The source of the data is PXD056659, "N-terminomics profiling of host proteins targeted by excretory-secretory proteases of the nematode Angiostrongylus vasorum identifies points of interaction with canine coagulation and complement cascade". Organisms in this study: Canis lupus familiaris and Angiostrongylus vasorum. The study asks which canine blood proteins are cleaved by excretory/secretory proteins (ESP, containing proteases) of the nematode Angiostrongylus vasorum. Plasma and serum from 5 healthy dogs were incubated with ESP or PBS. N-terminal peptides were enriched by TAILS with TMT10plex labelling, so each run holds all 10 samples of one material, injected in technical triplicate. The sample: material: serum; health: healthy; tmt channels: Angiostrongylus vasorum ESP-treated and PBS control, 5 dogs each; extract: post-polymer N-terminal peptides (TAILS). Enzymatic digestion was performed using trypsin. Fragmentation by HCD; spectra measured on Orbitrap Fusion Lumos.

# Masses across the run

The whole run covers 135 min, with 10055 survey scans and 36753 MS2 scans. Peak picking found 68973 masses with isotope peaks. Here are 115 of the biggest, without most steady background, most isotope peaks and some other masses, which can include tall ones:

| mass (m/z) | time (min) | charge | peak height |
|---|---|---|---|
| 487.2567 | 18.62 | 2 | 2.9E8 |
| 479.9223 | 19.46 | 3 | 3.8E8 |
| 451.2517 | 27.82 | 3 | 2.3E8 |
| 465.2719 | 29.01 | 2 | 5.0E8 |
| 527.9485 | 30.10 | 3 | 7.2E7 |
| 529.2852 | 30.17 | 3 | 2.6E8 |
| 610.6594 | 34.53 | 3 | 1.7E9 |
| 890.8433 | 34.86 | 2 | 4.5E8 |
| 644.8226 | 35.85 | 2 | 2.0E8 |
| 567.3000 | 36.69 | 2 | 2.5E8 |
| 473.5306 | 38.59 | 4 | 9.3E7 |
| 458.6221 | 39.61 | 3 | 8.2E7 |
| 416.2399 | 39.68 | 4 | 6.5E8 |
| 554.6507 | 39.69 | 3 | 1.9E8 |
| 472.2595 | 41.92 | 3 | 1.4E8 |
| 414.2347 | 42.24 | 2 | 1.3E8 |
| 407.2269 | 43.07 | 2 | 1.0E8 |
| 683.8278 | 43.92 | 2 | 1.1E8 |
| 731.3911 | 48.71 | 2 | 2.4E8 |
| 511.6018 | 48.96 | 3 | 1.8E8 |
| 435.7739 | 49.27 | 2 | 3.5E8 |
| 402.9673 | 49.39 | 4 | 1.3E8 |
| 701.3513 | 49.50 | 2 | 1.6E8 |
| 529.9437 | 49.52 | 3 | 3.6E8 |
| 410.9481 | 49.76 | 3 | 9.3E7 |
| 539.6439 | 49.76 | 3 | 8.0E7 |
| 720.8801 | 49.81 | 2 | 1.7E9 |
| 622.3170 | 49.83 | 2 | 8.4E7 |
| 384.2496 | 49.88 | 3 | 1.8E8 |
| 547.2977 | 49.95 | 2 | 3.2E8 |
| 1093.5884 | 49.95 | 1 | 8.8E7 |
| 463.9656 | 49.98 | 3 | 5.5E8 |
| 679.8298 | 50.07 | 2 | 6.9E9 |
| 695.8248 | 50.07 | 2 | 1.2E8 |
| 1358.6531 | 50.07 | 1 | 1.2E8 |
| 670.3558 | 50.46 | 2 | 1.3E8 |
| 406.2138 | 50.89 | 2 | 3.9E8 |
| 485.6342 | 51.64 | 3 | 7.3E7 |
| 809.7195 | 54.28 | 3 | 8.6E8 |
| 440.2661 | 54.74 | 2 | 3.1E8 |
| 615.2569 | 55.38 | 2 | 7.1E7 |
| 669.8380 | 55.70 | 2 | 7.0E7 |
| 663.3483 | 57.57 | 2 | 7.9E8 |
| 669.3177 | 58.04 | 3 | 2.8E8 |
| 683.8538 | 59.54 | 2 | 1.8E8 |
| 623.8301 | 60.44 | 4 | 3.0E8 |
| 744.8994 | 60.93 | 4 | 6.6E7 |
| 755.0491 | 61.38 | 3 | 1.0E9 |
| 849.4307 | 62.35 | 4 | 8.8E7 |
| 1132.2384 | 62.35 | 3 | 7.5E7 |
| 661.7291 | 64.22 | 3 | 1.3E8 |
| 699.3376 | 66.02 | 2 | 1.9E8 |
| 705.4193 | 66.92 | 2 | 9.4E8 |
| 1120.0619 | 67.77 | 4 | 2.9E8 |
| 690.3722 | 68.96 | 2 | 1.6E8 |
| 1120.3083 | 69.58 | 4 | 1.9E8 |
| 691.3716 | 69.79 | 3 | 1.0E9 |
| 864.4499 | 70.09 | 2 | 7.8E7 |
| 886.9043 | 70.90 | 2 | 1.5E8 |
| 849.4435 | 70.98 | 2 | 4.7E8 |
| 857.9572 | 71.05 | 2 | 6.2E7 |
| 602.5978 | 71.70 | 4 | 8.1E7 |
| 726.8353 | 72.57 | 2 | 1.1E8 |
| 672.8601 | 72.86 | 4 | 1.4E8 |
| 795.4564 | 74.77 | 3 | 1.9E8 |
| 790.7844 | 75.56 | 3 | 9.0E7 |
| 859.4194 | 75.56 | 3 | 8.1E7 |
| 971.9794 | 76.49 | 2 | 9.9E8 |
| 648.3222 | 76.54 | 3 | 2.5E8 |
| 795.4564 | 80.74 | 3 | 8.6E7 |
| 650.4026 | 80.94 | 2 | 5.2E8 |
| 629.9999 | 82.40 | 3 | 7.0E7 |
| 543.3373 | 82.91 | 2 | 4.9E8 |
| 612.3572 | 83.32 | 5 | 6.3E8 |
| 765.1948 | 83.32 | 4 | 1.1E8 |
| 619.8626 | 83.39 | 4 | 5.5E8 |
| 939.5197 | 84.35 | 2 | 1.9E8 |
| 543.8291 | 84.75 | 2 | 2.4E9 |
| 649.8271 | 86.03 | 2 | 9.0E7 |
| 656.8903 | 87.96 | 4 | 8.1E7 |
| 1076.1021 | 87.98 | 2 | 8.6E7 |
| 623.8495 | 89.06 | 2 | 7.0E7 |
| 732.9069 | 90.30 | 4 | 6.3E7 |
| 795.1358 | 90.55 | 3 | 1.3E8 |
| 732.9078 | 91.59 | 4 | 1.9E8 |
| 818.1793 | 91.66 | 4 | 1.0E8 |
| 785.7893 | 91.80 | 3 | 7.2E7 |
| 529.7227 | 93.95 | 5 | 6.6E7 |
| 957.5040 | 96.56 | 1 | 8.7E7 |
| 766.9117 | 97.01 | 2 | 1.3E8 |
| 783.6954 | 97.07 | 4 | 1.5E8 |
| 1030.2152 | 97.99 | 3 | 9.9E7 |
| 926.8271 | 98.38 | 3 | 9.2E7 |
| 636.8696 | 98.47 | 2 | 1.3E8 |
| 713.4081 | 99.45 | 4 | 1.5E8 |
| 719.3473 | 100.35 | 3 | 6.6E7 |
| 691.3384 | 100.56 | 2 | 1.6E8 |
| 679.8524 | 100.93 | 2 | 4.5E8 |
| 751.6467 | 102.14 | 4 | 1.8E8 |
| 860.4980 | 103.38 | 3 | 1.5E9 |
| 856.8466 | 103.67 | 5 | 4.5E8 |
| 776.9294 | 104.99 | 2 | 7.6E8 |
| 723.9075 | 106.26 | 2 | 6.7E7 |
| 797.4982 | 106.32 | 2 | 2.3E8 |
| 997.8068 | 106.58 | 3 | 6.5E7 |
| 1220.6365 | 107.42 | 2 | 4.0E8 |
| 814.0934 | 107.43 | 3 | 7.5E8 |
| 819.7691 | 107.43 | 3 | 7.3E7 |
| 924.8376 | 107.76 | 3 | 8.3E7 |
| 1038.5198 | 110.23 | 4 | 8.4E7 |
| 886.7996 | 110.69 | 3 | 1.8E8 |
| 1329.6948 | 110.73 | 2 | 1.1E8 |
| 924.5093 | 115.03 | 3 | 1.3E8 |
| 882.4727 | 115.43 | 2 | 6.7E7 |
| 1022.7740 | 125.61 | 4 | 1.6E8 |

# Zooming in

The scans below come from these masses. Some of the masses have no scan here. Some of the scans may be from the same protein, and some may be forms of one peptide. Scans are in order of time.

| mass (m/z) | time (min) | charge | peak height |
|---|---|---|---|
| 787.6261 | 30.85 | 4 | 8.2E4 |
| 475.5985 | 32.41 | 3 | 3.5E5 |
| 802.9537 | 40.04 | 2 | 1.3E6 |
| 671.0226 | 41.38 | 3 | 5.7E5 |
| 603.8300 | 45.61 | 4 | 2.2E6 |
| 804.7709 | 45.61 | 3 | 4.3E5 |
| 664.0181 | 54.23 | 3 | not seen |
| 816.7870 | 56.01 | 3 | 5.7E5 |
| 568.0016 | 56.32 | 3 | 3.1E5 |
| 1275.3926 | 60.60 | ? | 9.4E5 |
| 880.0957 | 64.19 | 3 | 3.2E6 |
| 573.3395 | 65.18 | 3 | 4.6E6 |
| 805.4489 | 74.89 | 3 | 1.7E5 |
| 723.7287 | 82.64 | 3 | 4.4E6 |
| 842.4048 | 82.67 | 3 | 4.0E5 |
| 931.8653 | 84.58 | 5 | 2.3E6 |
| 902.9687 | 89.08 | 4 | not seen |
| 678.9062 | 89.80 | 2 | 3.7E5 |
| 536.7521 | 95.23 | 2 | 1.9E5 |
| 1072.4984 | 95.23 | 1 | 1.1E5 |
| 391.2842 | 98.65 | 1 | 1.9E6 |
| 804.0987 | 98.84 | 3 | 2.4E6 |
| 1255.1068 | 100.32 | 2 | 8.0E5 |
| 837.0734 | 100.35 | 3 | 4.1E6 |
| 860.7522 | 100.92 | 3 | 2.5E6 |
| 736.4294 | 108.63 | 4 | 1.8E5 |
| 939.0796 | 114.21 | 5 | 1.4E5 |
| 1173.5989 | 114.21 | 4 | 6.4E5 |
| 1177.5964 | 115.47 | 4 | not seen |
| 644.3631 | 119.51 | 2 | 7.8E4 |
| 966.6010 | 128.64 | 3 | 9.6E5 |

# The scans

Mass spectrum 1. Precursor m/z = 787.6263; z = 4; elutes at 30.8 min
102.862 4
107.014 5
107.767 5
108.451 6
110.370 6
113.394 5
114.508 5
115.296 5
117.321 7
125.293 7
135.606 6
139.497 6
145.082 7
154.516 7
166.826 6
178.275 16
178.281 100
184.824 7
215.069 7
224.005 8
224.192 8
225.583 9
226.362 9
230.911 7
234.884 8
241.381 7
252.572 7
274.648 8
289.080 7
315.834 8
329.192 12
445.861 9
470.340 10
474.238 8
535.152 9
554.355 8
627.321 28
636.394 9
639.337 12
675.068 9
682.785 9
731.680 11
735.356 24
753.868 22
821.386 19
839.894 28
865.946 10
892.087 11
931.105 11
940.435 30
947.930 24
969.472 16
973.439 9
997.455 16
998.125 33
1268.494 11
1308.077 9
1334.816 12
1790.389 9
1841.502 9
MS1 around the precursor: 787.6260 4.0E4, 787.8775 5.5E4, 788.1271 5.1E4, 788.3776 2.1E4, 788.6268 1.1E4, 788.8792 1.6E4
Putative IDs:
1) [TMT6plex]-EDSK[TMT6plex]ETENDGDTDGARPQASQEPGR [0.90]
Fragment annotation: 940.44: b22+++, 627.32: y12++, 839.89: b11++, 735.36: y14++, 947.93: b13++, 753.87: b9++, 821.39: y16++, 969.47: y9, 329.19: y3, 639.34: b7++, 892.09: y23+++, 474.24: b2

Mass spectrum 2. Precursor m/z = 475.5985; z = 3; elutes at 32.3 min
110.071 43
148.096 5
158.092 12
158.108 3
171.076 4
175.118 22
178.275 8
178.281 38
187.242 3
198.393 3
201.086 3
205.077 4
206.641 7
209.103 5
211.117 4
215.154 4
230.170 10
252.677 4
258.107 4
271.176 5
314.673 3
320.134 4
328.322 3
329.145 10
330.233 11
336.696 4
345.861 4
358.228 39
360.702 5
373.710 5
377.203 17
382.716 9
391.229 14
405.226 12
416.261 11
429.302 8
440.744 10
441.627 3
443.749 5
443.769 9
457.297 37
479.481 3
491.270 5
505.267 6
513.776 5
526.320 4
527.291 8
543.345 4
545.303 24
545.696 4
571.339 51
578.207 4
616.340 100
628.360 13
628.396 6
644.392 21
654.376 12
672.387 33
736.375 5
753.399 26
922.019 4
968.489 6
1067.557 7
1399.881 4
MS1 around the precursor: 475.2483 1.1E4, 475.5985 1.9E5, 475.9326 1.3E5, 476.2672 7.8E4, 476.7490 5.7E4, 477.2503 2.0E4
Putative IDs:
1) [TMT6plex]-QVNTHAEQLR [0.99]
Fragment annotation: 616.34: y5, 571.34: b3, 110.07: imm(H), 358.23: b1, 457.30: b2, 672.39: b4, 753.40: y6, 545.30: y4, 175.12: y1, 644.39: a4, 377.20: y6++, 405.23: b5++, 654.38: b4-H2O, 158.09: y1-NH3, 416.26: y3, 330.23: a1, 230.17: tag ion, 440.74: b6++, 329.15: internal-AEQ, 527.29: y4-H2O, 429.30: a2, 1067.56: y9, 505.27: b7++, 968.49: y8, 271.18: y2-NH3, 209.10: internal-HA, 736.38: y6-NH3, 543.35: a3, 258.11: internal-EQ, 201.09: internal-AE

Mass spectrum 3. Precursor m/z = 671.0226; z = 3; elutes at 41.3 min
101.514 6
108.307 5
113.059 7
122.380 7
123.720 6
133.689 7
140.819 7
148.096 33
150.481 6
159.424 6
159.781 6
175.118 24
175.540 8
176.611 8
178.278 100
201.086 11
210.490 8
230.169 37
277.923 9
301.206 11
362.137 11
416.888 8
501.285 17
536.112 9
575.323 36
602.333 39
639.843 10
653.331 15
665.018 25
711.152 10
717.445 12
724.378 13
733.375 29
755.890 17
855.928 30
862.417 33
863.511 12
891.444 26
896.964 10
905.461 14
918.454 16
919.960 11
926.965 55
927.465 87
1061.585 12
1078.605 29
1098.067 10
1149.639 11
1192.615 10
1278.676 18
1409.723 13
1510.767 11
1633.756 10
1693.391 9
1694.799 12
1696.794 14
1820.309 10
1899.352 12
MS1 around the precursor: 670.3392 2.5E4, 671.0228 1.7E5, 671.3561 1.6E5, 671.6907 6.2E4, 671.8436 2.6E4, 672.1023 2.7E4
Putative IDs:
1) [TMT6plex]-AAETMEASQETK[TMT6plex]TR [0.99]
Fragment annotation: 602.33: b4, 230.17: tag ion, 575.32: y8++, 862.42: b6, 855.93: y13++, 733.38: b5, 1078.61: y7, 665.02: precursor-H2O+++, 175.12: y1, 1278.68: y9, 501.29: b3, 755.89: y11++, 1409.72: y10, 717.45: y4-NH3, 863.51: y5, 1061.59: y7-NH3, 362.14: internal-ETM, 1510.77: y11, 301.21: b1, 1149.64: y8, 639.84: y9++

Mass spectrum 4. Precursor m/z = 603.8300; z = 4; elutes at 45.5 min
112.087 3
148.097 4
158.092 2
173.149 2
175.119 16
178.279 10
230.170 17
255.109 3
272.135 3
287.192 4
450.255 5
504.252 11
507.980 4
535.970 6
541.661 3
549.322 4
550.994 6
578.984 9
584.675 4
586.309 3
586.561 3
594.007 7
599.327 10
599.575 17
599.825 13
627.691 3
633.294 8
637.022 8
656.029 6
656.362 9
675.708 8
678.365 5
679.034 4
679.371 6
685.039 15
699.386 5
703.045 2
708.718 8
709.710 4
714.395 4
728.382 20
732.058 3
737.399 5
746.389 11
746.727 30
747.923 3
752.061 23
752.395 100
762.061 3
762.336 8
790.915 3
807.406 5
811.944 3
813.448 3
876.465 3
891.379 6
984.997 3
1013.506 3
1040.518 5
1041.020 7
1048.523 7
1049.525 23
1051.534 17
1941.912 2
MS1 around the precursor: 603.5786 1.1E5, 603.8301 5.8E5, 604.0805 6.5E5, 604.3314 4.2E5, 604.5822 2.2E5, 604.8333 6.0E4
Putative IDs:
1) [TMT6plex]-GYVEEK[TMT6plex]K[TMT6plex]EEEGSANR [0.99]
Fragment annotation: 746.73: b14+++, 230.17: tag ion, 599.58: precursor-NH3++++, 175.12: y1, 685.04: b12+++, 599.83: precursor-NH3++++ iso1, 504.25: y5, 599.33: precursor-H2O++++, 656.36: b11+++ iso1, 578.98: y11+++, 762.34: y7, 633.29: y6, 637.02: b10+++, 708.72: b13+++, 594.01: b9+++, 656.03: b11+++, 535.97: y10+++, 550.99: b8+++, 891.38: y8, 807.41: b5, 450.26: b2, 678.37: b4, 549.32: b3, 287.19: b1, 507.98: b7+++, 272.14: y2-NH3, 112.09: imm(R-NH3), 158.09: y1-NH3

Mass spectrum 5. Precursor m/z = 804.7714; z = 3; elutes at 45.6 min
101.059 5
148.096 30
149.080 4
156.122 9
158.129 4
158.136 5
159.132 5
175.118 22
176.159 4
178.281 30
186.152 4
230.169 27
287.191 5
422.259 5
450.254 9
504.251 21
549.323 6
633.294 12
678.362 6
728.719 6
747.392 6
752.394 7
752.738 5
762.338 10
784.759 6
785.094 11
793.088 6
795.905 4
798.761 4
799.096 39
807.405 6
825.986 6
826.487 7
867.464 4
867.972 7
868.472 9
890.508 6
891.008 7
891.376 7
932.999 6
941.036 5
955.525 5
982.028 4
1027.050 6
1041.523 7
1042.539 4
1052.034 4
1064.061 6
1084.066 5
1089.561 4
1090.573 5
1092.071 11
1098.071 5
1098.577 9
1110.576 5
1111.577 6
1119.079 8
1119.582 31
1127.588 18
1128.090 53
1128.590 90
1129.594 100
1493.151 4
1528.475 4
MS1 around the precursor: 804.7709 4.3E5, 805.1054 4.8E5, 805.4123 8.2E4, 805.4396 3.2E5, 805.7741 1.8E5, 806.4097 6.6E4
Same neutral mass as scan 4, in a different charge state and at about the same time. The peaks in common include that scan's b3, b4, b5, y1, y5, y6, y7 and y8.
Putative IDs:
1) [TMT6plex]-GYVEEK[TMT6plex]K[TMT6plex]EEEGSANR [0.99]
Fragment annotation: 799.10: precursor-NH3+++, 1119.58: b14++, 230.17: tag ion, 175.12: y1, 504.25: y5, 633.29: y6, 762.34: y7, 868.47: y11++ iso1, 450.25: b2, 891.38: y8, 891.01: b9++ iso1, 867.97: y11++, 826.49: b8++ iso1, 807.41: b5, 549.32: b3, 678.36: b4, 825.99: b8++, 1027.05: b12++, 890.51: b9++, 422.26: a2, 287.19: b1, 982.03: y13++, 798.76: precursor-H2O+++

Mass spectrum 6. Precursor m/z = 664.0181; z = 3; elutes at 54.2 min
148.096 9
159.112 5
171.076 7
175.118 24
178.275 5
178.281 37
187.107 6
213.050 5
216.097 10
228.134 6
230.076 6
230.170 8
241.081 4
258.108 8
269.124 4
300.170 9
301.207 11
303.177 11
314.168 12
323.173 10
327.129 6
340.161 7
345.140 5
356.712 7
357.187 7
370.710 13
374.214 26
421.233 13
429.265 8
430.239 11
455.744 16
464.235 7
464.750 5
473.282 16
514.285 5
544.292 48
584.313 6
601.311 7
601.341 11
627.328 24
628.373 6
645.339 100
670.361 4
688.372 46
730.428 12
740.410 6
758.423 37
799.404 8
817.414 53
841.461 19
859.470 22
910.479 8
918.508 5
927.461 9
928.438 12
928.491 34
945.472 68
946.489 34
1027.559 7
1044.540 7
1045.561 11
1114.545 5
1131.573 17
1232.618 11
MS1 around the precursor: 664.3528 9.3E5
Putative IDs:
1) [TMT6plex]-AQDTLTSVQESQVAQR [0.99]
Fragment annotation: 645.34: b4, 945.47: y8, 817.41: y7, 544.29: b3, 688.37: y6, 758.42: b5, 928.49: b7-H2O, 374.21: y3, 627.33: b4-H2O, 175.12: y1, 859.47: b6, 841.46: b6-H2O, 1131.57: y10, 473.28: y4, 730.43: a5, 928.44: y8-NH3, 601.34: y5, 303.18: y2, 1232.62: y11, 1045.56: b8, 301.21: b1, 216.10: internal-SQ, 927.46: y8-H2O, 429.27: b2, 258.11: internal-QE, 230.17: tag ion, 799.40: y7-H2O, 1044.54: y9, 1027.56: b8-H2O, 464.24: y8-H2O++, 357.19: y3-NH3, 228.13: internal-VQ, 327.13: internal-QDT-H2O, 187.11: internal-SV, 584.31: y5-NH3, 740.41: b5-H2O, 1114.55: y10-NH3, 159.11: internal-SV-CO, 345.14: internal-QDT, 670.36: y6-H2O

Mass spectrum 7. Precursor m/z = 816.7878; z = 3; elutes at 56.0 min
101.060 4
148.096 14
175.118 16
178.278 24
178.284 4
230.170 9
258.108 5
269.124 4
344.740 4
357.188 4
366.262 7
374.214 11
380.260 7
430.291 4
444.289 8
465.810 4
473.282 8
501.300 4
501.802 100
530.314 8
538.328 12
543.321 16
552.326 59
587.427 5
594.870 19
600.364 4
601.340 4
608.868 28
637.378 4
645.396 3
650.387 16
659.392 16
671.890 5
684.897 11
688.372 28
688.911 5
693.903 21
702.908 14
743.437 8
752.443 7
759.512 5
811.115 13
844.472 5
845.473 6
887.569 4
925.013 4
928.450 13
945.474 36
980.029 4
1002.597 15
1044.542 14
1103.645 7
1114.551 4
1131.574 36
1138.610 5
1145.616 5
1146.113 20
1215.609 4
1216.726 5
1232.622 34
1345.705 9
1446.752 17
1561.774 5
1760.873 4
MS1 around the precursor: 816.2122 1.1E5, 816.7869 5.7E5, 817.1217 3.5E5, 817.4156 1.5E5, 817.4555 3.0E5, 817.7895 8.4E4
Relative to scan 6, this peptide measures about 458.31 Da heavier. Shared peaks include that scan's y3, y4, y5, y6, y8, y9, y10 and y11. Shifted by that mass: scan 6's b1 to 759.51 (b3 here), b2 to 887.57 (b4 here), b3 to 1002.60 (b5 here), b4 to 1103.65 (b6 here), b5 to 1216.73 (b7 here).
Putative IDs:
1) [TMT6plex]-K[TMT6plex]TAQDTLTSVQESQVAQR [0.99]
Fragment annotation: 501.80: b5++, 552.33: b6++, 1131.57: y10, 945.47: y8, 1232.62: y11, 688.37: y6, 608.87: b7++, 693.90: b9-H2O++, 1446.75: y13, 650.39: b8-H2O++, 175.12: y1, 659.39: b8++, 543.32: b6-H2O++, 1002.60: b5, 702.91: b9++, 1044.54: y9, 811.12: precursor-NH3+++, 928.45: y8-NH3, 374.21: y3, 230.17: tag ion, 1345.71: y12, 473.28: y4, 444.29: b4++, 743.44: b10-H2O++, 1103.65: b6, 380.26: b3++, 752.44: b10++, 759.51: b3, 1561.77: y14, 258.11: internal-QE, 1216.73: b7, 587.43: b1, 344.74: b2++, 1760.87: y16, 601.34: y5, 357.19: y3-NH3, 980.03: b14-NH3++, 1114.55: y10-NH3, 887.57: b4

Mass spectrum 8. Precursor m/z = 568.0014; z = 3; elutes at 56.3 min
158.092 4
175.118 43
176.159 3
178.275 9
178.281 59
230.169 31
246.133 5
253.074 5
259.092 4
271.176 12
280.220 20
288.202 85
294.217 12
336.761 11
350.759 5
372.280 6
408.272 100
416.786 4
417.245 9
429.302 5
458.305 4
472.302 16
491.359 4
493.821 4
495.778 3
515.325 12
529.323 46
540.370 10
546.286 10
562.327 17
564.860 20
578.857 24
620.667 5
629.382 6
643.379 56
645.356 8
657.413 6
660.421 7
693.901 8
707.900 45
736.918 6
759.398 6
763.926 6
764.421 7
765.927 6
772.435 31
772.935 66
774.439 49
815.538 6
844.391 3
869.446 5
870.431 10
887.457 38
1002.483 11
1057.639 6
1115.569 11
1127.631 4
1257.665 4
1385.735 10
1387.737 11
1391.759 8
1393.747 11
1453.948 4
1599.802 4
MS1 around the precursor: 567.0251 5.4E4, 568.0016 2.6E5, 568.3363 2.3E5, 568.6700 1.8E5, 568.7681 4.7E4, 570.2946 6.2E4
Putative IDs:
1) [TMT6plex]-K[TMT6plex]IDQNVEELR [0.99]
Fragment annotation: 408.27: b3++, 288.20: y2, 643.38: b7++, 529.32: b5++, 707.90: b8++, 175.12: y1, 887.46: y7, 230.17: tag ion, 578.86: b6++, 562.33: precursor-NH3+++, 472.30: b4++, 271.18: y2-NH3, 294.22: b1++, 1002.48: y8, 1115.57: y9, 546.29: y4, 870.43: y7-NH3, 417.25: y3, 645.36: y5, 1057.64: b5, 815.54: b3, 759.40: y6, 350.76: b2++, 869.45: y7-H2O, 158.09: y1-NH3, 259.09: internal-EE

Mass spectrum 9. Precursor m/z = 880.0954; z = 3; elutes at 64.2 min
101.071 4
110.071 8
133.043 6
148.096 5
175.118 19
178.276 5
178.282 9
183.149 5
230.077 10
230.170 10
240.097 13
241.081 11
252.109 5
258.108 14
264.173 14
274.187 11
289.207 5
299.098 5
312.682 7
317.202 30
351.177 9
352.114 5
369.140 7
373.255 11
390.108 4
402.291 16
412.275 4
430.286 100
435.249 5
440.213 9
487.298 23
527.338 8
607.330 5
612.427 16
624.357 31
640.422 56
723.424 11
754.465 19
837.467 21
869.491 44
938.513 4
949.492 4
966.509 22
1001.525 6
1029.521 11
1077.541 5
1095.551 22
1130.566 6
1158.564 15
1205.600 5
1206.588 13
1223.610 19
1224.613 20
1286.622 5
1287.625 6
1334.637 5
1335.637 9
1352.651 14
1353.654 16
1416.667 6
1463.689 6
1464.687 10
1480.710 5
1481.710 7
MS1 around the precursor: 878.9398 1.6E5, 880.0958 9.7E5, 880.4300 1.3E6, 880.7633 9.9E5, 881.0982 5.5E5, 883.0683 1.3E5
Putative IDs:
1) [TMT6plex]-SLPINDC[Carbamidomethyl]EQEQEENVHNVVR [0.99]
Fragment annotation: 430.29: b2, 640.42: b4, 869.49: b6, 624.36: y5, 317.20: b1, 487.30: y4, 966.51: y8, 1095.55: y9, 837.47: y7, 1224.61: y10 iso1, 175.12: y1, 754.47: b5, 1223.61: y10, 402.29: a2, 1353.65: y11 iso1, 612.43: a4, 1158.56: b8, 1352.65: y11, 258.11: internal-EQ, 1206.59: y10-NH3, 240.10: internal-EQ-H2O, 1029.52: b7, 723.42: y6, 373.26: y3, 274.19: y2, 230.17: tag ion, 1464.69: y12-NH3 iso1, 230.08: internal-ND, 351.18: internal-NVH, 1335.64: y11-NH3, 440.21: internal-PIND, 527.34: b3, 110.07: imm(H), 1481.71: y12 iso1, 312.68: y5++, 1463.69: y12-NH3, 133.04: imm(C(cam)), 1130.57: a8, 1287.63: b9 iso1, 1001.53: a7, 607.33: y5-NH3, 1077.54: y9-H2O, 1286.62: b9, 1480.71: y12, 289.21: a1, 1205.60: y10-H2O, 252.11: internal-HN, 1334.64: y11-H2O, 390.11: internal-NDC[Carbamidomethyl], 949.49: y8-NH3, 412.28: b2-H2O, 101.07: imm(Q)

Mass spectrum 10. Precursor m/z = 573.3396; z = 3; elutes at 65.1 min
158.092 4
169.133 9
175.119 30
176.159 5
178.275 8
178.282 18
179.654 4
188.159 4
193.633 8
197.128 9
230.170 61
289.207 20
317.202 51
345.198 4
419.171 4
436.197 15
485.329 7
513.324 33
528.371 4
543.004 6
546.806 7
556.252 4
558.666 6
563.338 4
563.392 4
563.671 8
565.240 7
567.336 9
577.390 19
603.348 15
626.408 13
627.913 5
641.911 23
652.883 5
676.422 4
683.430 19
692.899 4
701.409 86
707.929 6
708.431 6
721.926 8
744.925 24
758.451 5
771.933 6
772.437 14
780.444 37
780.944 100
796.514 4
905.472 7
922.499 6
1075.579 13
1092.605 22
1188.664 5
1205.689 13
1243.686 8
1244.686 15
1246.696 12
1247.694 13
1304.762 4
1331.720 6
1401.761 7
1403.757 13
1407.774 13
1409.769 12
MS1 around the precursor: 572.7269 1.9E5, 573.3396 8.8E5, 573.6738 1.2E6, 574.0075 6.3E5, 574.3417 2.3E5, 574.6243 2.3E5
Putative IDs:
1) [TMT6plex]-SPVLGLK[TMT6plex]EC[Carbamidomethyl]TR [0.99]
Fragment annotation: 701.41: y10++, 230.17: tag ion, 317.20: b1, 513.32: b3, 175.12: y1, 641.91: b8++, 1092.61: y7, 289.21: a1, 683.43: b5, 577.39: b7++, 436.20: y3, 603.35: y8++, 626.41: b4, 1075.58: y7-NH3, 1205.69: y8, 567.34: precursor-H2O+++, 169.13: internal-PV-CO, 197.13: internal-PV, 721.93: b9++, 905.47: y5-NH3, 546.81: y7++, 485.33: a3, 565.24: y4, 922.50: y5, 652.88: y9++, 1188.66: y8-NH3, 528.37: internal-GLK[TMT6plex], 796.51: b6, 158.09: y1-NH3, 1304.76: y9, 419.17: y3-NH3, 692.90: y10-NH3++

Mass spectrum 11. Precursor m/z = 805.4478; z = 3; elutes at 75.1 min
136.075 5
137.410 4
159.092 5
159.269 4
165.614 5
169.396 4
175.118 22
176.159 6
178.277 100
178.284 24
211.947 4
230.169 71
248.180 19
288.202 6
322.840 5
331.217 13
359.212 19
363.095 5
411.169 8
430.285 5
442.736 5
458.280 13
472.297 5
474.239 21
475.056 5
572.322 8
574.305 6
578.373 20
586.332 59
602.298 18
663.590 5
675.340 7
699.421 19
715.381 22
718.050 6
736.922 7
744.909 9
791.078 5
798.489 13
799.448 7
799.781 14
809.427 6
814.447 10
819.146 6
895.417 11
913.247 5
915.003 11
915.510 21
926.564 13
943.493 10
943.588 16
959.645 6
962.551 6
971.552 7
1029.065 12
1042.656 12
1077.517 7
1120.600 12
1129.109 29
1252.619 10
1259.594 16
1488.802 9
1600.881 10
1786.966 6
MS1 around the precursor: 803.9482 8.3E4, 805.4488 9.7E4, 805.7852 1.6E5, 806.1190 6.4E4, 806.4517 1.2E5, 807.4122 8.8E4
Putative IDs:
1) [TMT6plex]-EVQLDESGGDLVK[TMT6plex]PGGSLR [0.75]
Fragment annotation: 230.17: tag ion, 586.33: b3, 175.12: y1, 915.51: b13++ iso1, 578.37: y9++, 359.21: b1, 699.42: b4, 1259.59: b10, 943.59: y7, 799.78: precursor-H2O+++ iso1, 458.28: b2, 926.56: y7-NH3, 331.22: a1, 1120.60: b18++, 1042.66: y8, 915.00: b13++, 814.45: b5, 943.49: b6, 1600.88: y14, 799.45: precursor-H2O+++, 288.20: y2, 472.30: y7++, 430.29: a2

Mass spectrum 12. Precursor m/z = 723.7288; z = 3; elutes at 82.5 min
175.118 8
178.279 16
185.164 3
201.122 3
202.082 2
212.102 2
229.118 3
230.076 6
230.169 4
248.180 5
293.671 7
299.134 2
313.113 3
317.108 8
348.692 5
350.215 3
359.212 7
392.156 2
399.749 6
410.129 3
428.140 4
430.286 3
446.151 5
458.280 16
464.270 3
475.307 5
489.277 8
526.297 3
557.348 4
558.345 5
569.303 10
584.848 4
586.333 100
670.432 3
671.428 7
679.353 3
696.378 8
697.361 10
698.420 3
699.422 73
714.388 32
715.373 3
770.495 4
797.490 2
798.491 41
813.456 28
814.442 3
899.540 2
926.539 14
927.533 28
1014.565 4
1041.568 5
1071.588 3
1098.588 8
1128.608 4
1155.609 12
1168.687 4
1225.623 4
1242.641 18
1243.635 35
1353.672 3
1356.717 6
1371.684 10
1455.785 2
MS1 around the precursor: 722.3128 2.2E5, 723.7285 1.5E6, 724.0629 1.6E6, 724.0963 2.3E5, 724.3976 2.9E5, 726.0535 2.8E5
Putative IDs:
1) [TMT6plex]-VQQVESGGELVK[Succinyl]PGGSLR [0.30]
2) [TMT6plex]-VQQVESGGEVLK[Succinyl]PGGSLR [0.10]
Fragment annotation, assuming the first: 586.33: y6, 813.46: b5, 569.30: y6-NH3, 489.28: y5, 175.12: y1, 293.67: y6++, 1356.72: y13, 230.17: tag ion, 814.44: y7, 212.10: internal-PGG, 202.08: internal-SGG, 299.13: internal-PGGS

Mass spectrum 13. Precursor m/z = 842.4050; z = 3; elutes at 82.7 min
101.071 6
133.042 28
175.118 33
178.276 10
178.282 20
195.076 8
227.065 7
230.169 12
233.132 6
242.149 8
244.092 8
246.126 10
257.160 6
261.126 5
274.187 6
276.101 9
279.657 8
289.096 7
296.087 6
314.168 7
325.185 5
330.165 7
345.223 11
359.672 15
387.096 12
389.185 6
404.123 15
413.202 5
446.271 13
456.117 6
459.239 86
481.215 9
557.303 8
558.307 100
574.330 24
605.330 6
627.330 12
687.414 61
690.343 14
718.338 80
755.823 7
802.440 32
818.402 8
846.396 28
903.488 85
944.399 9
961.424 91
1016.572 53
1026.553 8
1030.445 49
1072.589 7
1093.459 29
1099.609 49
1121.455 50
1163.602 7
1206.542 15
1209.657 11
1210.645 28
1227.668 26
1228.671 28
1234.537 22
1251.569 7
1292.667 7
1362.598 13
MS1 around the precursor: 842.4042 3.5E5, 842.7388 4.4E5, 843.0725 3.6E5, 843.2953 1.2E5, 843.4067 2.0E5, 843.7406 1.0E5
Putative IDs:
1) [TMT6plex]-GGDVC[Carbamidomethyl]QDC[Carbamidomethyl]IQM[Oxidation]ITDIQTAVR [0.99]
Fragment annotation: 558.31: b4, 961.42: b7, 459.24: b3, 903.49: y8, 718.34: b5, 687.41: y6, 1016.57: y9, 1121.46: b8, 1099.61: y10-CH4SO, 175.12: y1, 802.44: y7, 1093.46: a8, 133.04: imm(C(cam)), 1228.67: y11-CH4SO iso1, 846.40: b6, 1227.67: y11-CH4SO, 574.33: y5, 1234.54: b9, 404.12: internal-C[Carbamidomethyl]QD, 1206.54: a9, 690.34: a5, 1362.60: b10, 446.27: y4, 230.17: tag ion, 345.22: y3, 276.10: internal-QM[Oxidation], 944.40: b7-NH3, 818.40: a6, 244.09: internal-QD, 242.15: internal-IQ, 557.30: y5-NH3, 1163.60: y10, 330.17: internal-ITD, 289.10: internal-C[Carbamidomethyl]Q, 274.19: y2, 389.19: internal-IQM[Oxidation], 257.16: y2-NH3, 233.13: internal-M[Oxidation]I-CO, 101.07: imm(Q), 261.13: internal-M[Oxidation]I

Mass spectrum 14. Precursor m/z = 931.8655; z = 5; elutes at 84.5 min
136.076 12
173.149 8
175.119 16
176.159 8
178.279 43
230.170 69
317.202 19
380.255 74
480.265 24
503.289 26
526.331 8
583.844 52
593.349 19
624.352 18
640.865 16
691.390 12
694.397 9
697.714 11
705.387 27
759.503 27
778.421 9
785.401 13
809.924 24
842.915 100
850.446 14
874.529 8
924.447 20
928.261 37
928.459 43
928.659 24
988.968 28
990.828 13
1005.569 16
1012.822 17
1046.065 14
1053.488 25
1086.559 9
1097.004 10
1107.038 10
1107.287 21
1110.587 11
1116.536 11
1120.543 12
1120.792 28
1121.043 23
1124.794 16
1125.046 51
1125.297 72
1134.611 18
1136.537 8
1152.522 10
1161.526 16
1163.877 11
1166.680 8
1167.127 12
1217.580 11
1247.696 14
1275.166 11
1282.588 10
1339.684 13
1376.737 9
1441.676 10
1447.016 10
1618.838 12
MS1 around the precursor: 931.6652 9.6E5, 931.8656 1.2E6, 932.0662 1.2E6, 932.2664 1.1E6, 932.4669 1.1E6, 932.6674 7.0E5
Putative IDs:
1) [TMT6plex]-SYITK[TMT6plex]DDEC[Carbamidomethyl]DYEESELEK[TMT6plex]DNQELEMDLK[TMT6plex]NR [0.99]
Fragment annotation: 380.26: y4++, 230.17: tag ion, 583.84: b6++, 928.46: precursor-NH3^5, 928.26: precursor-H2O^5, 759.50: y4, 503.29: y6++, 809.92: y11++, 928.66: precursor-NH3^5 iso1, 480.27: b2, 593.35: b3, 317.20: b1, 624.35: y8++, 1134.61: y7, 175.12: y1, 1005.57: y6, 1247.70: y8, 850.45: y17+++, 1046.07: y13++, 990.83: y20+++, 1339.68: y18++, 136.08: imm(Y), 1618.84: y11, 1167.13: y15++, 1163.88: y24+++, 1110.59: y14++, 1275.17: y17++, 697.71: y13+++, 1217.58: b24+++, 1376.74: y9, 778.42: y15+++, 694.40: b4, 874.53: y5, 1166.68: b6, 526.33: b5++

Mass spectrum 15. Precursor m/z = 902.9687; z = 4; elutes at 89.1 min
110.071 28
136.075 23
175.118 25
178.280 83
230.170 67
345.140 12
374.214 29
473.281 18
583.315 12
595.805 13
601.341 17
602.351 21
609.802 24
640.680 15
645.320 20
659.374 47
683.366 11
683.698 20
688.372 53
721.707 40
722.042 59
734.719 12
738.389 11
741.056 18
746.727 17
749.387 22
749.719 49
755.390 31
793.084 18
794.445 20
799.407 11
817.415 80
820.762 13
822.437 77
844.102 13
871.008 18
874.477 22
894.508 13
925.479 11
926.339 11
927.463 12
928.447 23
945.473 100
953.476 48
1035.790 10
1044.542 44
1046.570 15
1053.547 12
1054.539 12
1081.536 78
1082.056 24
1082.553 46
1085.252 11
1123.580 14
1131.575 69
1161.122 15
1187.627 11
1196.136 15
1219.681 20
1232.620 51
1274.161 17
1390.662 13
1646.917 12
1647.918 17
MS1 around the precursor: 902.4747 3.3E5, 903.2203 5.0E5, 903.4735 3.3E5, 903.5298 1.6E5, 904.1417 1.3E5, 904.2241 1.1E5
Compared with scan 7, the neutral mass is about 1160.50 Da heavier. Shared peaks include scan 7's y3, y4, y5, y6, y8, y9, y10 and y11. Shifted by that mass, divided by the ion's charge: that scan's b5++ to 1082.06 (b15++ here).
Putative IDs:
1) [TMT6plex]-LMQGYMQHATK[TMT6plex]TAQDTLTSVQESQVAQR [0.99]
Fragment annotation: 945.47: y8, 817.42: y7, 1081.54: b7, 822.44: b5, 1131.58: y10, 230.17: tag ion, 722.04: b15+++ iso1, 688.37: y6, 1232.62: y11, 953.48: b6, 659.37: b4, 1082.55: b15++ iso1, 1044.54: y9, 721.71: b15+++, 755.39: b16+++, 374.21: y3, 110.07: imm(H), 175.12: y1, 609.80: b8++, 1082.06: b15++, 928.45: y8-NH3, 136.08: imm(Y), 874.48: b11++, 602.35: b3, 794.45: a5, 683.70: b14+++ iso1, 645.32: b9++, 473.28: y4, 793.08: b17+++, 1274.16: b19-H2O++, 601.34: y5, 640.68: b13+++, 1196.14: y20++, 1123.58: b16-H2O++, 1053.55: a7, 927.46: y8-H2O, 583.32: b11+++, 345.14: internal-QDT, 799.41: y7-H2O, 1187.63: y20-NH3++, 683.37: b14+++, 925.48: a6

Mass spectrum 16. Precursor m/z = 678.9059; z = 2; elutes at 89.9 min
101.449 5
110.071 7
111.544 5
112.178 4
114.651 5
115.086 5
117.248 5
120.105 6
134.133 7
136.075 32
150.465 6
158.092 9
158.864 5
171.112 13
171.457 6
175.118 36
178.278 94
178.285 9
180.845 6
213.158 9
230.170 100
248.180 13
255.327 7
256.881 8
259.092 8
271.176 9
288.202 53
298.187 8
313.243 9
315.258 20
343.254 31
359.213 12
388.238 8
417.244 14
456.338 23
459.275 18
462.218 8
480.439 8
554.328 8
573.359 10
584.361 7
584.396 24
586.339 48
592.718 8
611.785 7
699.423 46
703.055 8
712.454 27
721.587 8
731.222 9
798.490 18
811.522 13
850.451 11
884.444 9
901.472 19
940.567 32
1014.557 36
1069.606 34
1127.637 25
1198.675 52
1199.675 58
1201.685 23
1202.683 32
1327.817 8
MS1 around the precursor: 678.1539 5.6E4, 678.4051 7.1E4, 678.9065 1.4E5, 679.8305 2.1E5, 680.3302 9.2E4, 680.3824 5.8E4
Putative IDs:
1) [TMT6plex]-LLQQVEELR [0.99]
Fragment annotation: 230.17: tag ion, 288.20: y2, 1014.56: y8, 175.12: y1, 1069.61: b7, 940.57: b6, 343.25: b1, 712.45: b4, 584.40: b3, 456.34: b2, 315.26: a1, 901.47: y7, 417.24: y3, 811.52: b5, 158.09: y1-NH3, 271.18: y2-NH3, 884.44: y7-NH3

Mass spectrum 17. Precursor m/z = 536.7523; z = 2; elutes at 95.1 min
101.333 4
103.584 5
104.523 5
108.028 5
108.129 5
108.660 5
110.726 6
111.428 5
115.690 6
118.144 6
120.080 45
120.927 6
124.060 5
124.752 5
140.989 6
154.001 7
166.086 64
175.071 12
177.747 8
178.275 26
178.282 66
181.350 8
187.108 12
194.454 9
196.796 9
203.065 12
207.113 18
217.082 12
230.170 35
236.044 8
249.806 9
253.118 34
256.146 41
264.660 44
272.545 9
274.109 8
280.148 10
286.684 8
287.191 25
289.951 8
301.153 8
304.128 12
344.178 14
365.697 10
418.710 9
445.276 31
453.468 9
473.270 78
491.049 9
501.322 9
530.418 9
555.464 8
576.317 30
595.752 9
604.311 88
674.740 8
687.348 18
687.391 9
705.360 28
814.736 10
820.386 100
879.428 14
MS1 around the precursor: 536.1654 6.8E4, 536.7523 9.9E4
Putative IDs:
1) [TMT6plex]-GWMTDSF [0.98]
Fragment annotation: 820.39: b5, 604.31: b3, 473.27: b2, 166.09: y1, 120.08: imm(F), 230.17: tag ion, 253.12: y2, 445.28: a2, 576.32: a3, 705.36: b4, 287.19: b1, 687.35: b4-H2O, 217.08: internal-TD, 203.07: internal-DS, 175.07: internal-DS-CO

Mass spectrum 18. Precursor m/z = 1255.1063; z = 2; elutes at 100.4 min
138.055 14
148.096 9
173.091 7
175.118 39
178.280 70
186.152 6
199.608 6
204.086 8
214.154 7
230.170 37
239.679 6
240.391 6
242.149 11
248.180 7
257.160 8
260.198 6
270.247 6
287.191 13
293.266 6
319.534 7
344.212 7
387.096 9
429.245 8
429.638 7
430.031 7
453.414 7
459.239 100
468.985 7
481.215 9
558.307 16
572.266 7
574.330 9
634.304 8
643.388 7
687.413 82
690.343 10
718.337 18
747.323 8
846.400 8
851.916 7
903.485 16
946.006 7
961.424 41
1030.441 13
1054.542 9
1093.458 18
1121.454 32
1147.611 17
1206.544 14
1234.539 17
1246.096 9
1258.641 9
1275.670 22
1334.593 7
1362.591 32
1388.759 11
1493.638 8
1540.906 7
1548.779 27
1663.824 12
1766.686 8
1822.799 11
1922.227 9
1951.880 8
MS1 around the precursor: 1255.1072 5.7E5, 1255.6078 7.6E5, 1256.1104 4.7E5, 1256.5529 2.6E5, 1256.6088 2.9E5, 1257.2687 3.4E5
Compared with scan 13, this peptide measures about 16.00 Da lighter. The peaks in common include that scan's b7, b8, b9, b10, y1, y5, y6 and y8. Moved by the same mass: scan 13's y10 to 1147.61.
Putative IDs:
1) [TMT6plex]-GGDVC[Carbamidomethyl]QDC[Carbamidomethyl]IQMITDIQTAVR [0.99]
Fragment annotation: 459.24: b3, 687.41: y6, 961.42: b7, 175.12: y1, 230.17: tag ion, 1121.45: b8, 1362.59: b10, 1548.78: y13, 1275.67: y11, 718.34: b5, 1093.46: a8, 1234.54: b9, 1147.61: y10, 558.31: b4, 903.49: y8, 1206.54: a9, 287.19: b1, 1663.82: y14, 1388.76: y12, 242.15: internal-IQ, 1822.80: b14, 690.34: a5, 1246.10: precursor-H2O++, 1258.64: y11-NH3, 574.33: y5, 1493.64: b11, 429.25: y4-NH3, 846.40: b6, 1951.88: y16, 257.16: y2-NH3, 173.09: internal-TA, 214.15: internal-IQ-CO, 1334.59: a10, 344.21: b2

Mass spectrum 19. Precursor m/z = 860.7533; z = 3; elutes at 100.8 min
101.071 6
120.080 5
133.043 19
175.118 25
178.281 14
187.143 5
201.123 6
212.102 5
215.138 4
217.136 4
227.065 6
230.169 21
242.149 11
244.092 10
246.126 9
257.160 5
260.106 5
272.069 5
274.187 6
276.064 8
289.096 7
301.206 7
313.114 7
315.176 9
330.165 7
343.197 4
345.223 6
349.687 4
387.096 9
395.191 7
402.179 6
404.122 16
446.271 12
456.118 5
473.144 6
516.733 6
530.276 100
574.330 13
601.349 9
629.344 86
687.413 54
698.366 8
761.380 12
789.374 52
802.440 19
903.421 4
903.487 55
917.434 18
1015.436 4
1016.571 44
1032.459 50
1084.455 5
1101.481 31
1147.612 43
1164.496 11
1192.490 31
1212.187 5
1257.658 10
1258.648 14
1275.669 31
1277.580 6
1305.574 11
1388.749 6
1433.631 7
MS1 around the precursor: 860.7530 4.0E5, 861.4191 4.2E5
Compared with scan 18, the neutral mass is about 71.04 Da heavier. Recurring here: that scan's y1, y5, y6, y8, y10, y11 and y12. Moved by the same mass: that scan's b3 to 530.28 (b4 here), b4 to 629.34 (b5 here), b5 to 789.37 (b6 here), b6 to 917.43 (b7 here), b7 to 1032.46 (b8 here).
Putative IDs:
1) [TMT6plex]-AGGDVC[Carbamidomethyl]QDC[Carbamidomethyl]IQMITDIQTAVR [0.99]
Fragment annotation: 530.28: b4, 629.34: b5, 903.49: y8, 687.41: y6, 789.37: b6, 1032.46: b8, 1016.57: y9, 1147.61: y10, 1275.67: y11, 1192.49: b9, 175.12: y1, 230.17: tag ion, 802.44: y7, 133.04: imm(C(cam)), 917.43: b7, 404.12: internal-C[Carbamidomethyl]QD, 1258.65: y11-NH3, 574.33: y5, 761.38: a6, 446.27: y4, 1164.50: a9, 1305.57: b10, 242.15: internal-IQ, 1257.66: y11-H2O, 244.09: internal-QD, 601.35: a5, 276.06: internal-DC[Carbamidomethyl], 289.10: internal-C[Carbamidomethyl]Q, 1433.63: b11, 301.21: b1, 330.17: internal-ITD, 101.07: imm(Q), 1277.58: a10, 345.22: y3, 1388.75: y12, 274.19: y2, 402.18: internal-C[Carbamidomethyl]IQ, 257.16: y2-NH3, 260.11: internal-VC[Carbamidomethyl], 187.14: internal-IT-CO, 343.20: internal-IQT, 1015.44: b8-NH3, 215.14: internal-IT

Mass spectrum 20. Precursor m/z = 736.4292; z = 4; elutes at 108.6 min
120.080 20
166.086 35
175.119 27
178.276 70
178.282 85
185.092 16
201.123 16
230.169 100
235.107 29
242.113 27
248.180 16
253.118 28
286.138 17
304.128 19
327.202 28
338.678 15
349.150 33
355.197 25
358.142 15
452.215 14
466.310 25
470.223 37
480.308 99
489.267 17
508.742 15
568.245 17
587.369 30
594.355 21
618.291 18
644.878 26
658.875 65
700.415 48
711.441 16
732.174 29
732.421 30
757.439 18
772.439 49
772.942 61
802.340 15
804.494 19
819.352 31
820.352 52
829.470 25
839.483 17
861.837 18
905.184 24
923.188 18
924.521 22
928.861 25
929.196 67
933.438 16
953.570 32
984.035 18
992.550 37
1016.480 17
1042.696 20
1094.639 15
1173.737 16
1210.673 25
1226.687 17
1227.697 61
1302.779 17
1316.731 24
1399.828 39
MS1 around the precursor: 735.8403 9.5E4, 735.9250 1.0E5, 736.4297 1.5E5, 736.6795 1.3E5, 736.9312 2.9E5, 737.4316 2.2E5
Putative IDs:
1) [TMT6plex]-MQLK[TMT6plex]PMEINPEMLNK[TMT6plex]VLAR [0.99]
Fragment annotation: 230.17: tag ion, 480.31: b4++, 658.88: b7++, 772.94: b9++ iso1, 772.44: b9++, 700.42: y10++, 1399.83: y10, 992.55: y15++, 732.42: precursor-NH3++++ iso1, 587.37: y8++, 732.17: precursor-NH3++++, 175.12: y1, 594.36: b6++, 1042.70: y7, 984.04: y15-NH3++, 757.44: y11++, 1302.78: y9, 489.27: b2, 1173.74: y8, 358.14: internal-PME

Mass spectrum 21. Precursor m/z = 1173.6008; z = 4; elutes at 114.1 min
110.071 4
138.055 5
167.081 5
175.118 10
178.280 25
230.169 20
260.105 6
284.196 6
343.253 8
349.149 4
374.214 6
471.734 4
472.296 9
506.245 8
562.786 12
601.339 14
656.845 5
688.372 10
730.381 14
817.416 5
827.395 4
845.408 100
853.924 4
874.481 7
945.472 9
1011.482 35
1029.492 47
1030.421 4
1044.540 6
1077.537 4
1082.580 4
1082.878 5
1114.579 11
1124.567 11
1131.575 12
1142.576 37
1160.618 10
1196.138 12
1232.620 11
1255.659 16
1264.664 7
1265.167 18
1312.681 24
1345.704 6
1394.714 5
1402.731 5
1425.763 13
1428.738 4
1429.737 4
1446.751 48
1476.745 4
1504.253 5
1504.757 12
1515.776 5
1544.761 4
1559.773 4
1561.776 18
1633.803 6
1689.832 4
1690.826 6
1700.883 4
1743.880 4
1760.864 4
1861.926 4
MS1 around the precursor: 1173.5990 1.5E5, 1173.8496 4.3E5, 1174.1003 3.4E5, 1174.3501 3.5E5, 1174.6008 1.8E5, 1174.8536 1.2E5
Against scan 15, the neutral mass is about 1082.53 Da heavier. Shared peaks include scan 15's y3, y6, y7, y8, y9, y10, y11 and y20++.
Putative IDs:
1) [TMT6plex]-LEEEDPSLLGLMQGYMQHATK[TMT6plex]TAQDTLTSVQESQVAQR [0.99]
Fragment annotation: 845.41: b5, 1446.75: y13, 1029.49: b7, 1142.58: b8, 1011.48: b7-H2O, 1312.68: b10, 230.17: tag ion, 1561.78: y14, 1265.17: y21++ iso1, 1255.66: b9, 730.38: b4, 601.34: b3, 1425.76: b11, 1196.14: y20++, 1131.58: y10, 1504.76: y25++ iso1, 1114.58: a8, 1232.62: y11, 1124.57: b8-H2O, 1160.62: y19++, 688.37: y6, 175.12: y1, 472.30: b2, 945.47: y8, 343.25: b1, 1264.66: y21++, 1345.70: y12, 374.21: y3, 1044.54: y9, 260.11: internal-MQ, 1690.83: y15 iso1, 1633.80: y27++, 284.20: internal-LLG, 817.42: y7, 1504.25: y25++, 1559.77: y26-NH3++, 1861.93: y17, 1689.83: y15, 1429.74: y13-NH3, 827.40: b5-H2O, 110.07: imm(H), 1760.86: y16, 349.15: internal-QGY, 1428.74: y13-H2O, 1544.76: y14-NH3

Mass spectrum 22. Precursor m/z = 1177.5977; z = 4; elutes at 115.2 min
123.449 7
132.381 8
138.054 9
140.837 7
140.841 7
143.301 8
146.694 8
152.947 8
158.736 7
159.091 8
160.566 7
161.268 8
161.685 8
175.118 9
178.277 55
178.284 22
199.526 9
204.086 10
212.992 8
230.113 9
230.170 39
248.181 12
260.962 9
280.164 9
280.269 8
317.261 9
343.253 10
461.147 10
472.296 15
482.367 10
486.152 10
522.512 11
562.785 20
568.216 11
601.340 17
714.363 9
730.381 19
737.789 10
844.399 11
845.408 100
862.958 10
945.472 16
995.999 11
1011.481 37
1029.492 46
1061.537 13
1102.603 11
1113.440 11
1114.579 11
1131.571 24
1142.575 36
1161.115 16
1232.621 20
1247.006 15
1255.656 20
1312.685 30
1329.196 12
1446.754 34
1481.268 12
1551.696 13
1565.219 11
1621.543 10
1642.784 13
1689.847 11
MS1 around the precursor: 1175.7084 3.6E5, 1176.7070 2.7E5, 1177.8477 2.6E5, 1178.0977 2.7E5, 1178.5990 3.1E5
Putative IDs:
1) [TMT6plex]-LEEEDPSLLGLM[Oxidation]QGYMQHATK[TMT6plex]TAQDTLTSVQESQVAQR [0.45]
2) [TMT6plex]-LEEEDPSLLGLMQGYM[Oxidation]QHATK[TMT6plex]TAQDTLTSVQESQVAQR [0.45]
Fragment annotation, assuming the first: 845.41: b5, 1029.49: b7, 230.17: tag ion, 1011.48: b7-H2O, 1142.58: b8, 1446.75: y13, 1312.69: b10, 1131.57: y10, 1255.66: b9, 1232.62: y11, 730.38: b4, 601.34: b3, 945.47: y8, 472.30: b2, 1689.85: y15, 1114.58: a8, 343.25: b1, 175.12: y1

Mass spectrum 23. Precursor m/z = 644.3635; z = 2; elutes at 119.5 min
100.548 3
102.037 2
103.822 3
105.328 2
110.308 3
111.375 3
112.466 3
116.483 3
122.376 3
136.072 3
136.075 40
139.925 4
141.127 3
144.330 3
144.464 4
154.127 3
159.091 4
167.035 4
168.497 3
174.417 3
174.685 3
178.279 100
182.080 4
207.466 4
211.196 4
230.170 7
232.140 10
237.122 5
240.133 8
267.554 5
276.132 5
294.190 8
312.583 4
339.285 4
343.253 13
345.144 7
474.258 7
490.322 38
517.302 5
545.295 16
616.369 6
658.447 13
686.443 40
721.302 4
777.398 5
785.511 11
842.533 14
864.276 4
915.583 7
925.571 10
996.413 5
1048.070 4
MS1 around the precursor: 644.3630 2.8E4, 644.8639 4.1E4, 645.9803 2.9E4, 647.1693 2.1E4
Putative IDs:
1) [TMT6plex]-LFPVVGTYY [0.99]
Fragment annotation: 686.44: b4, 136.08: imm(Y), 490.32: b2, 842.53: b6, 343.25: b1, 658.45: a4, 785.51: b5, 925.57: b7-H2O, 345.14: y2, 230.17: tag ion, 182.08: y1

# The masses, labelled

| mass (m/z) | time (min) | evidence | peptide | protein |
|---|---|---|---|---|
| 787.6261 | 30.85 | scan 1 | [TMT6plex]-EDSK[TMT6plex]ETENDGDTDGARPQASQEPGR | Chromogranin-A (A0A8C0LS36) |
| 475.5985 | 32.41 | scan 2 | [TMT6plex]-QVNTHAEQLR | APOA4 |
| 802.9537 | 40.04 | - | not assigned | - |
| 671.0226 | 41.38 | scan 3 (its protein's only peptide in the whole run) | [TMT6plex]-AAETMEASQETK[TMT6plex]TR | LIPC (rests on one peptide) |
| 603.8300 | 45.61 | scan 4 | [TMT6plex]-GYVEEK[TMT6plex]K[TMT6plex]EEEGSANR | Chromogranin-A (A0A8C0LS36) |
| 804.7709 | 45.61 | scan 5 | [TMT6plex]-GYVEEK[TMT6plex]K[TMT6plex]EEEGSANR | Chromogranin-A (A0A8C0LS36) |
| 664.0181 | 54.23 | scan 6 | [TMT6plex]-AQDTLTSVQESQVAQR | APOC3 |
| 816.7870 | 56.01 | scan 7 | [TMT6plex]-K[TMT6plex]TAQDTLTSVQESQVAQR | APOC3 |
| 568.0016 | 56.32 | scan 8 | [TMT6plex]-K[TMT6plex]IDQNVEELR | APOA4 |
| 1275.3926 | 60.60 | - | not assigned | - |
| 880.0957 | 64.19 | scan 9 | [TMT6plex]-SLPINDC[Carbamidomethyl]EQEQEENVHNVVR | APOF |
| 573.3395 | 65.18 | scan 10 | [TMT6plex]-SPVLGLK[TMT6plex]EC[Carbamidomethyl]TR | Prosaposin (A0A8C0N508) |
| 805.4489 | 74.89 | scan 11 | [TMT6plex]-EVQLDESGGDLVK[TMT6plex]PGGSLR (uncertain) | - |
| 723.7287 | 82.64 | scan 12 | [TMT6plex]-VQQVESGGELVK[Succinyl]PGGSLR (only a guess) | Ig-like domain-containing protein (A0A8I3PWK4), if the peptide is right |
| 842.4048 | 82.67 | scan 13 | [TMT6plex]-GGDVC[Carbamidomethyl]QDC[Carbamidomethyl]IQM[Oxidation]ITDIQTAVR | Prosaposin (A0A8C0N508) |
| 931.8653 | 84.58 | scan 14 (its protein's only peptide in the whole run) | [TMT6plex]-SYITK[TMT6plex]DDEC[Carbamidomethyl]DYEESELEK[TMT6plex]DNQELEMDLK[TMT6plex]NR | Vitellogenin domain-containing protein (A0A0K0CTM3) (rests on one peptide) |
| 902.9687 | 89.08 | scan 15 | [TMT6plex]-LMQGYMQHATK[TMT6plex]TAQDTLTSVQESQVAQR | APOC3 |
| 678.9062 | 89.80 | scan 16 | [TMT6plex]-LLQQVEELR | APOA4 |
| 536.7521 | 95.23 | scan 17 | [TMT6plex]-GWMTDSF | APOC3 |
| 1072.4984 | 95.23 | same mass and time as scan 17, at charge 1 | [TMT6plex]-GWMTDSF | APOC3 |
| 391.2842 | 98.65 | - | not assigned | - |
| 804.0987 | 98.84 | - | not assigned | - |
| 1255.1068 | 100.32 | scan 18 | [TMT6plex]-GGDVC[Carbamidomethyl]QDC[Carbamidomethyl]IQMITDIQTAVR | Prosaposin (A0A8C0N508) |
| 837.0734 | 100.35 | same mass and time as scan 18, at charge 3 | [TMT6plex]-GGDVC[Carbamidomethyl]QDC[Carbamidomethyl]IQMITDIQTAVR | Prosaposin (A0A8C0N508) |
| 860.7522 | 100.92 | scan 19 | [TMT6plex]-AGGDVC[Carbamidomethyl]QDC[Carbamidomethyl]IQMITDIQTAVR | Prosaposin (A0A8C0N508) |
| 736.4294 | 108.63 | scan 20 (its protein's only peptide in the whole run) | [TMT6plex]-MQLK[TMT6plex]PMEINPEMLNK[TMT6plex]VLAR | Ubiquitin carboxyl-terminal hydrolase (A0A8C0LW50) (rests on one peptide) |
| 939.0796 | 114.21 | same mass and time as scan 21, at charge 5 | [TMT6plex]-LEEEDPSLLGLMQGYMQHATK[TMT6plex]TAQDTLTSVQESQVAQR | APOC3 |
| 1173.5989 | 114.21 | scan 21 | [TMT6plex]-LEEEDPSLLGLMQGYMQHATK[TMT6plex]TAQDTLTSVQESQVAQR | APOC3 |
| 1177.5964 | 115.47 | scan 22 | [TMT6plex]-LEEEDPSLLGLM[Oxidation]QGYMQHATK[TMT6plex]TAQDTLTSVQESQVAQR (site uncertain) | APOC3 |
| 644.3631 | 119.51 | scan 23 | [TMT6plex]-LFPVVGTYY | APOF |
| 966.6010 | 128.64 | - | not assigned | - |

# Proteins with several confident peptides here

- Scans 1, 4 and 5: 2 peptides of Chromogranin-A (A0A8C0LS36, Canis lupus). These scans cover residues 445-469 and 718-732 of its 762 residues.
- Scans 2, 8 and 16: 3 peptides of Apolipoprotein A-IV (APOA4, E2RE76, Canis lupus). These scans cover residues 139-148, 205-214 and 312-320 of its 378 residues.
- Scans 6, 7, 15, 17, 21 and 22: 5 peptides of Apolipoprotein C-III (APOC3, P12279, Canis lupus). These scans cover residues 21-58 and 61-67 of its 100 residues.
- Scans 9 and 23: 2 peptides of Apolipoprotein F (APOF, A0A8C0N4T5, Canis lupus). These scans cover residues 219-247 of its 350 residues.
- Scans 10, 13, 18 and 19: 3 peptides of Prosaposin (A0A8C0N508, Canis lupus). These scans cover residues 17-27 and 193-213 of its 527 residues.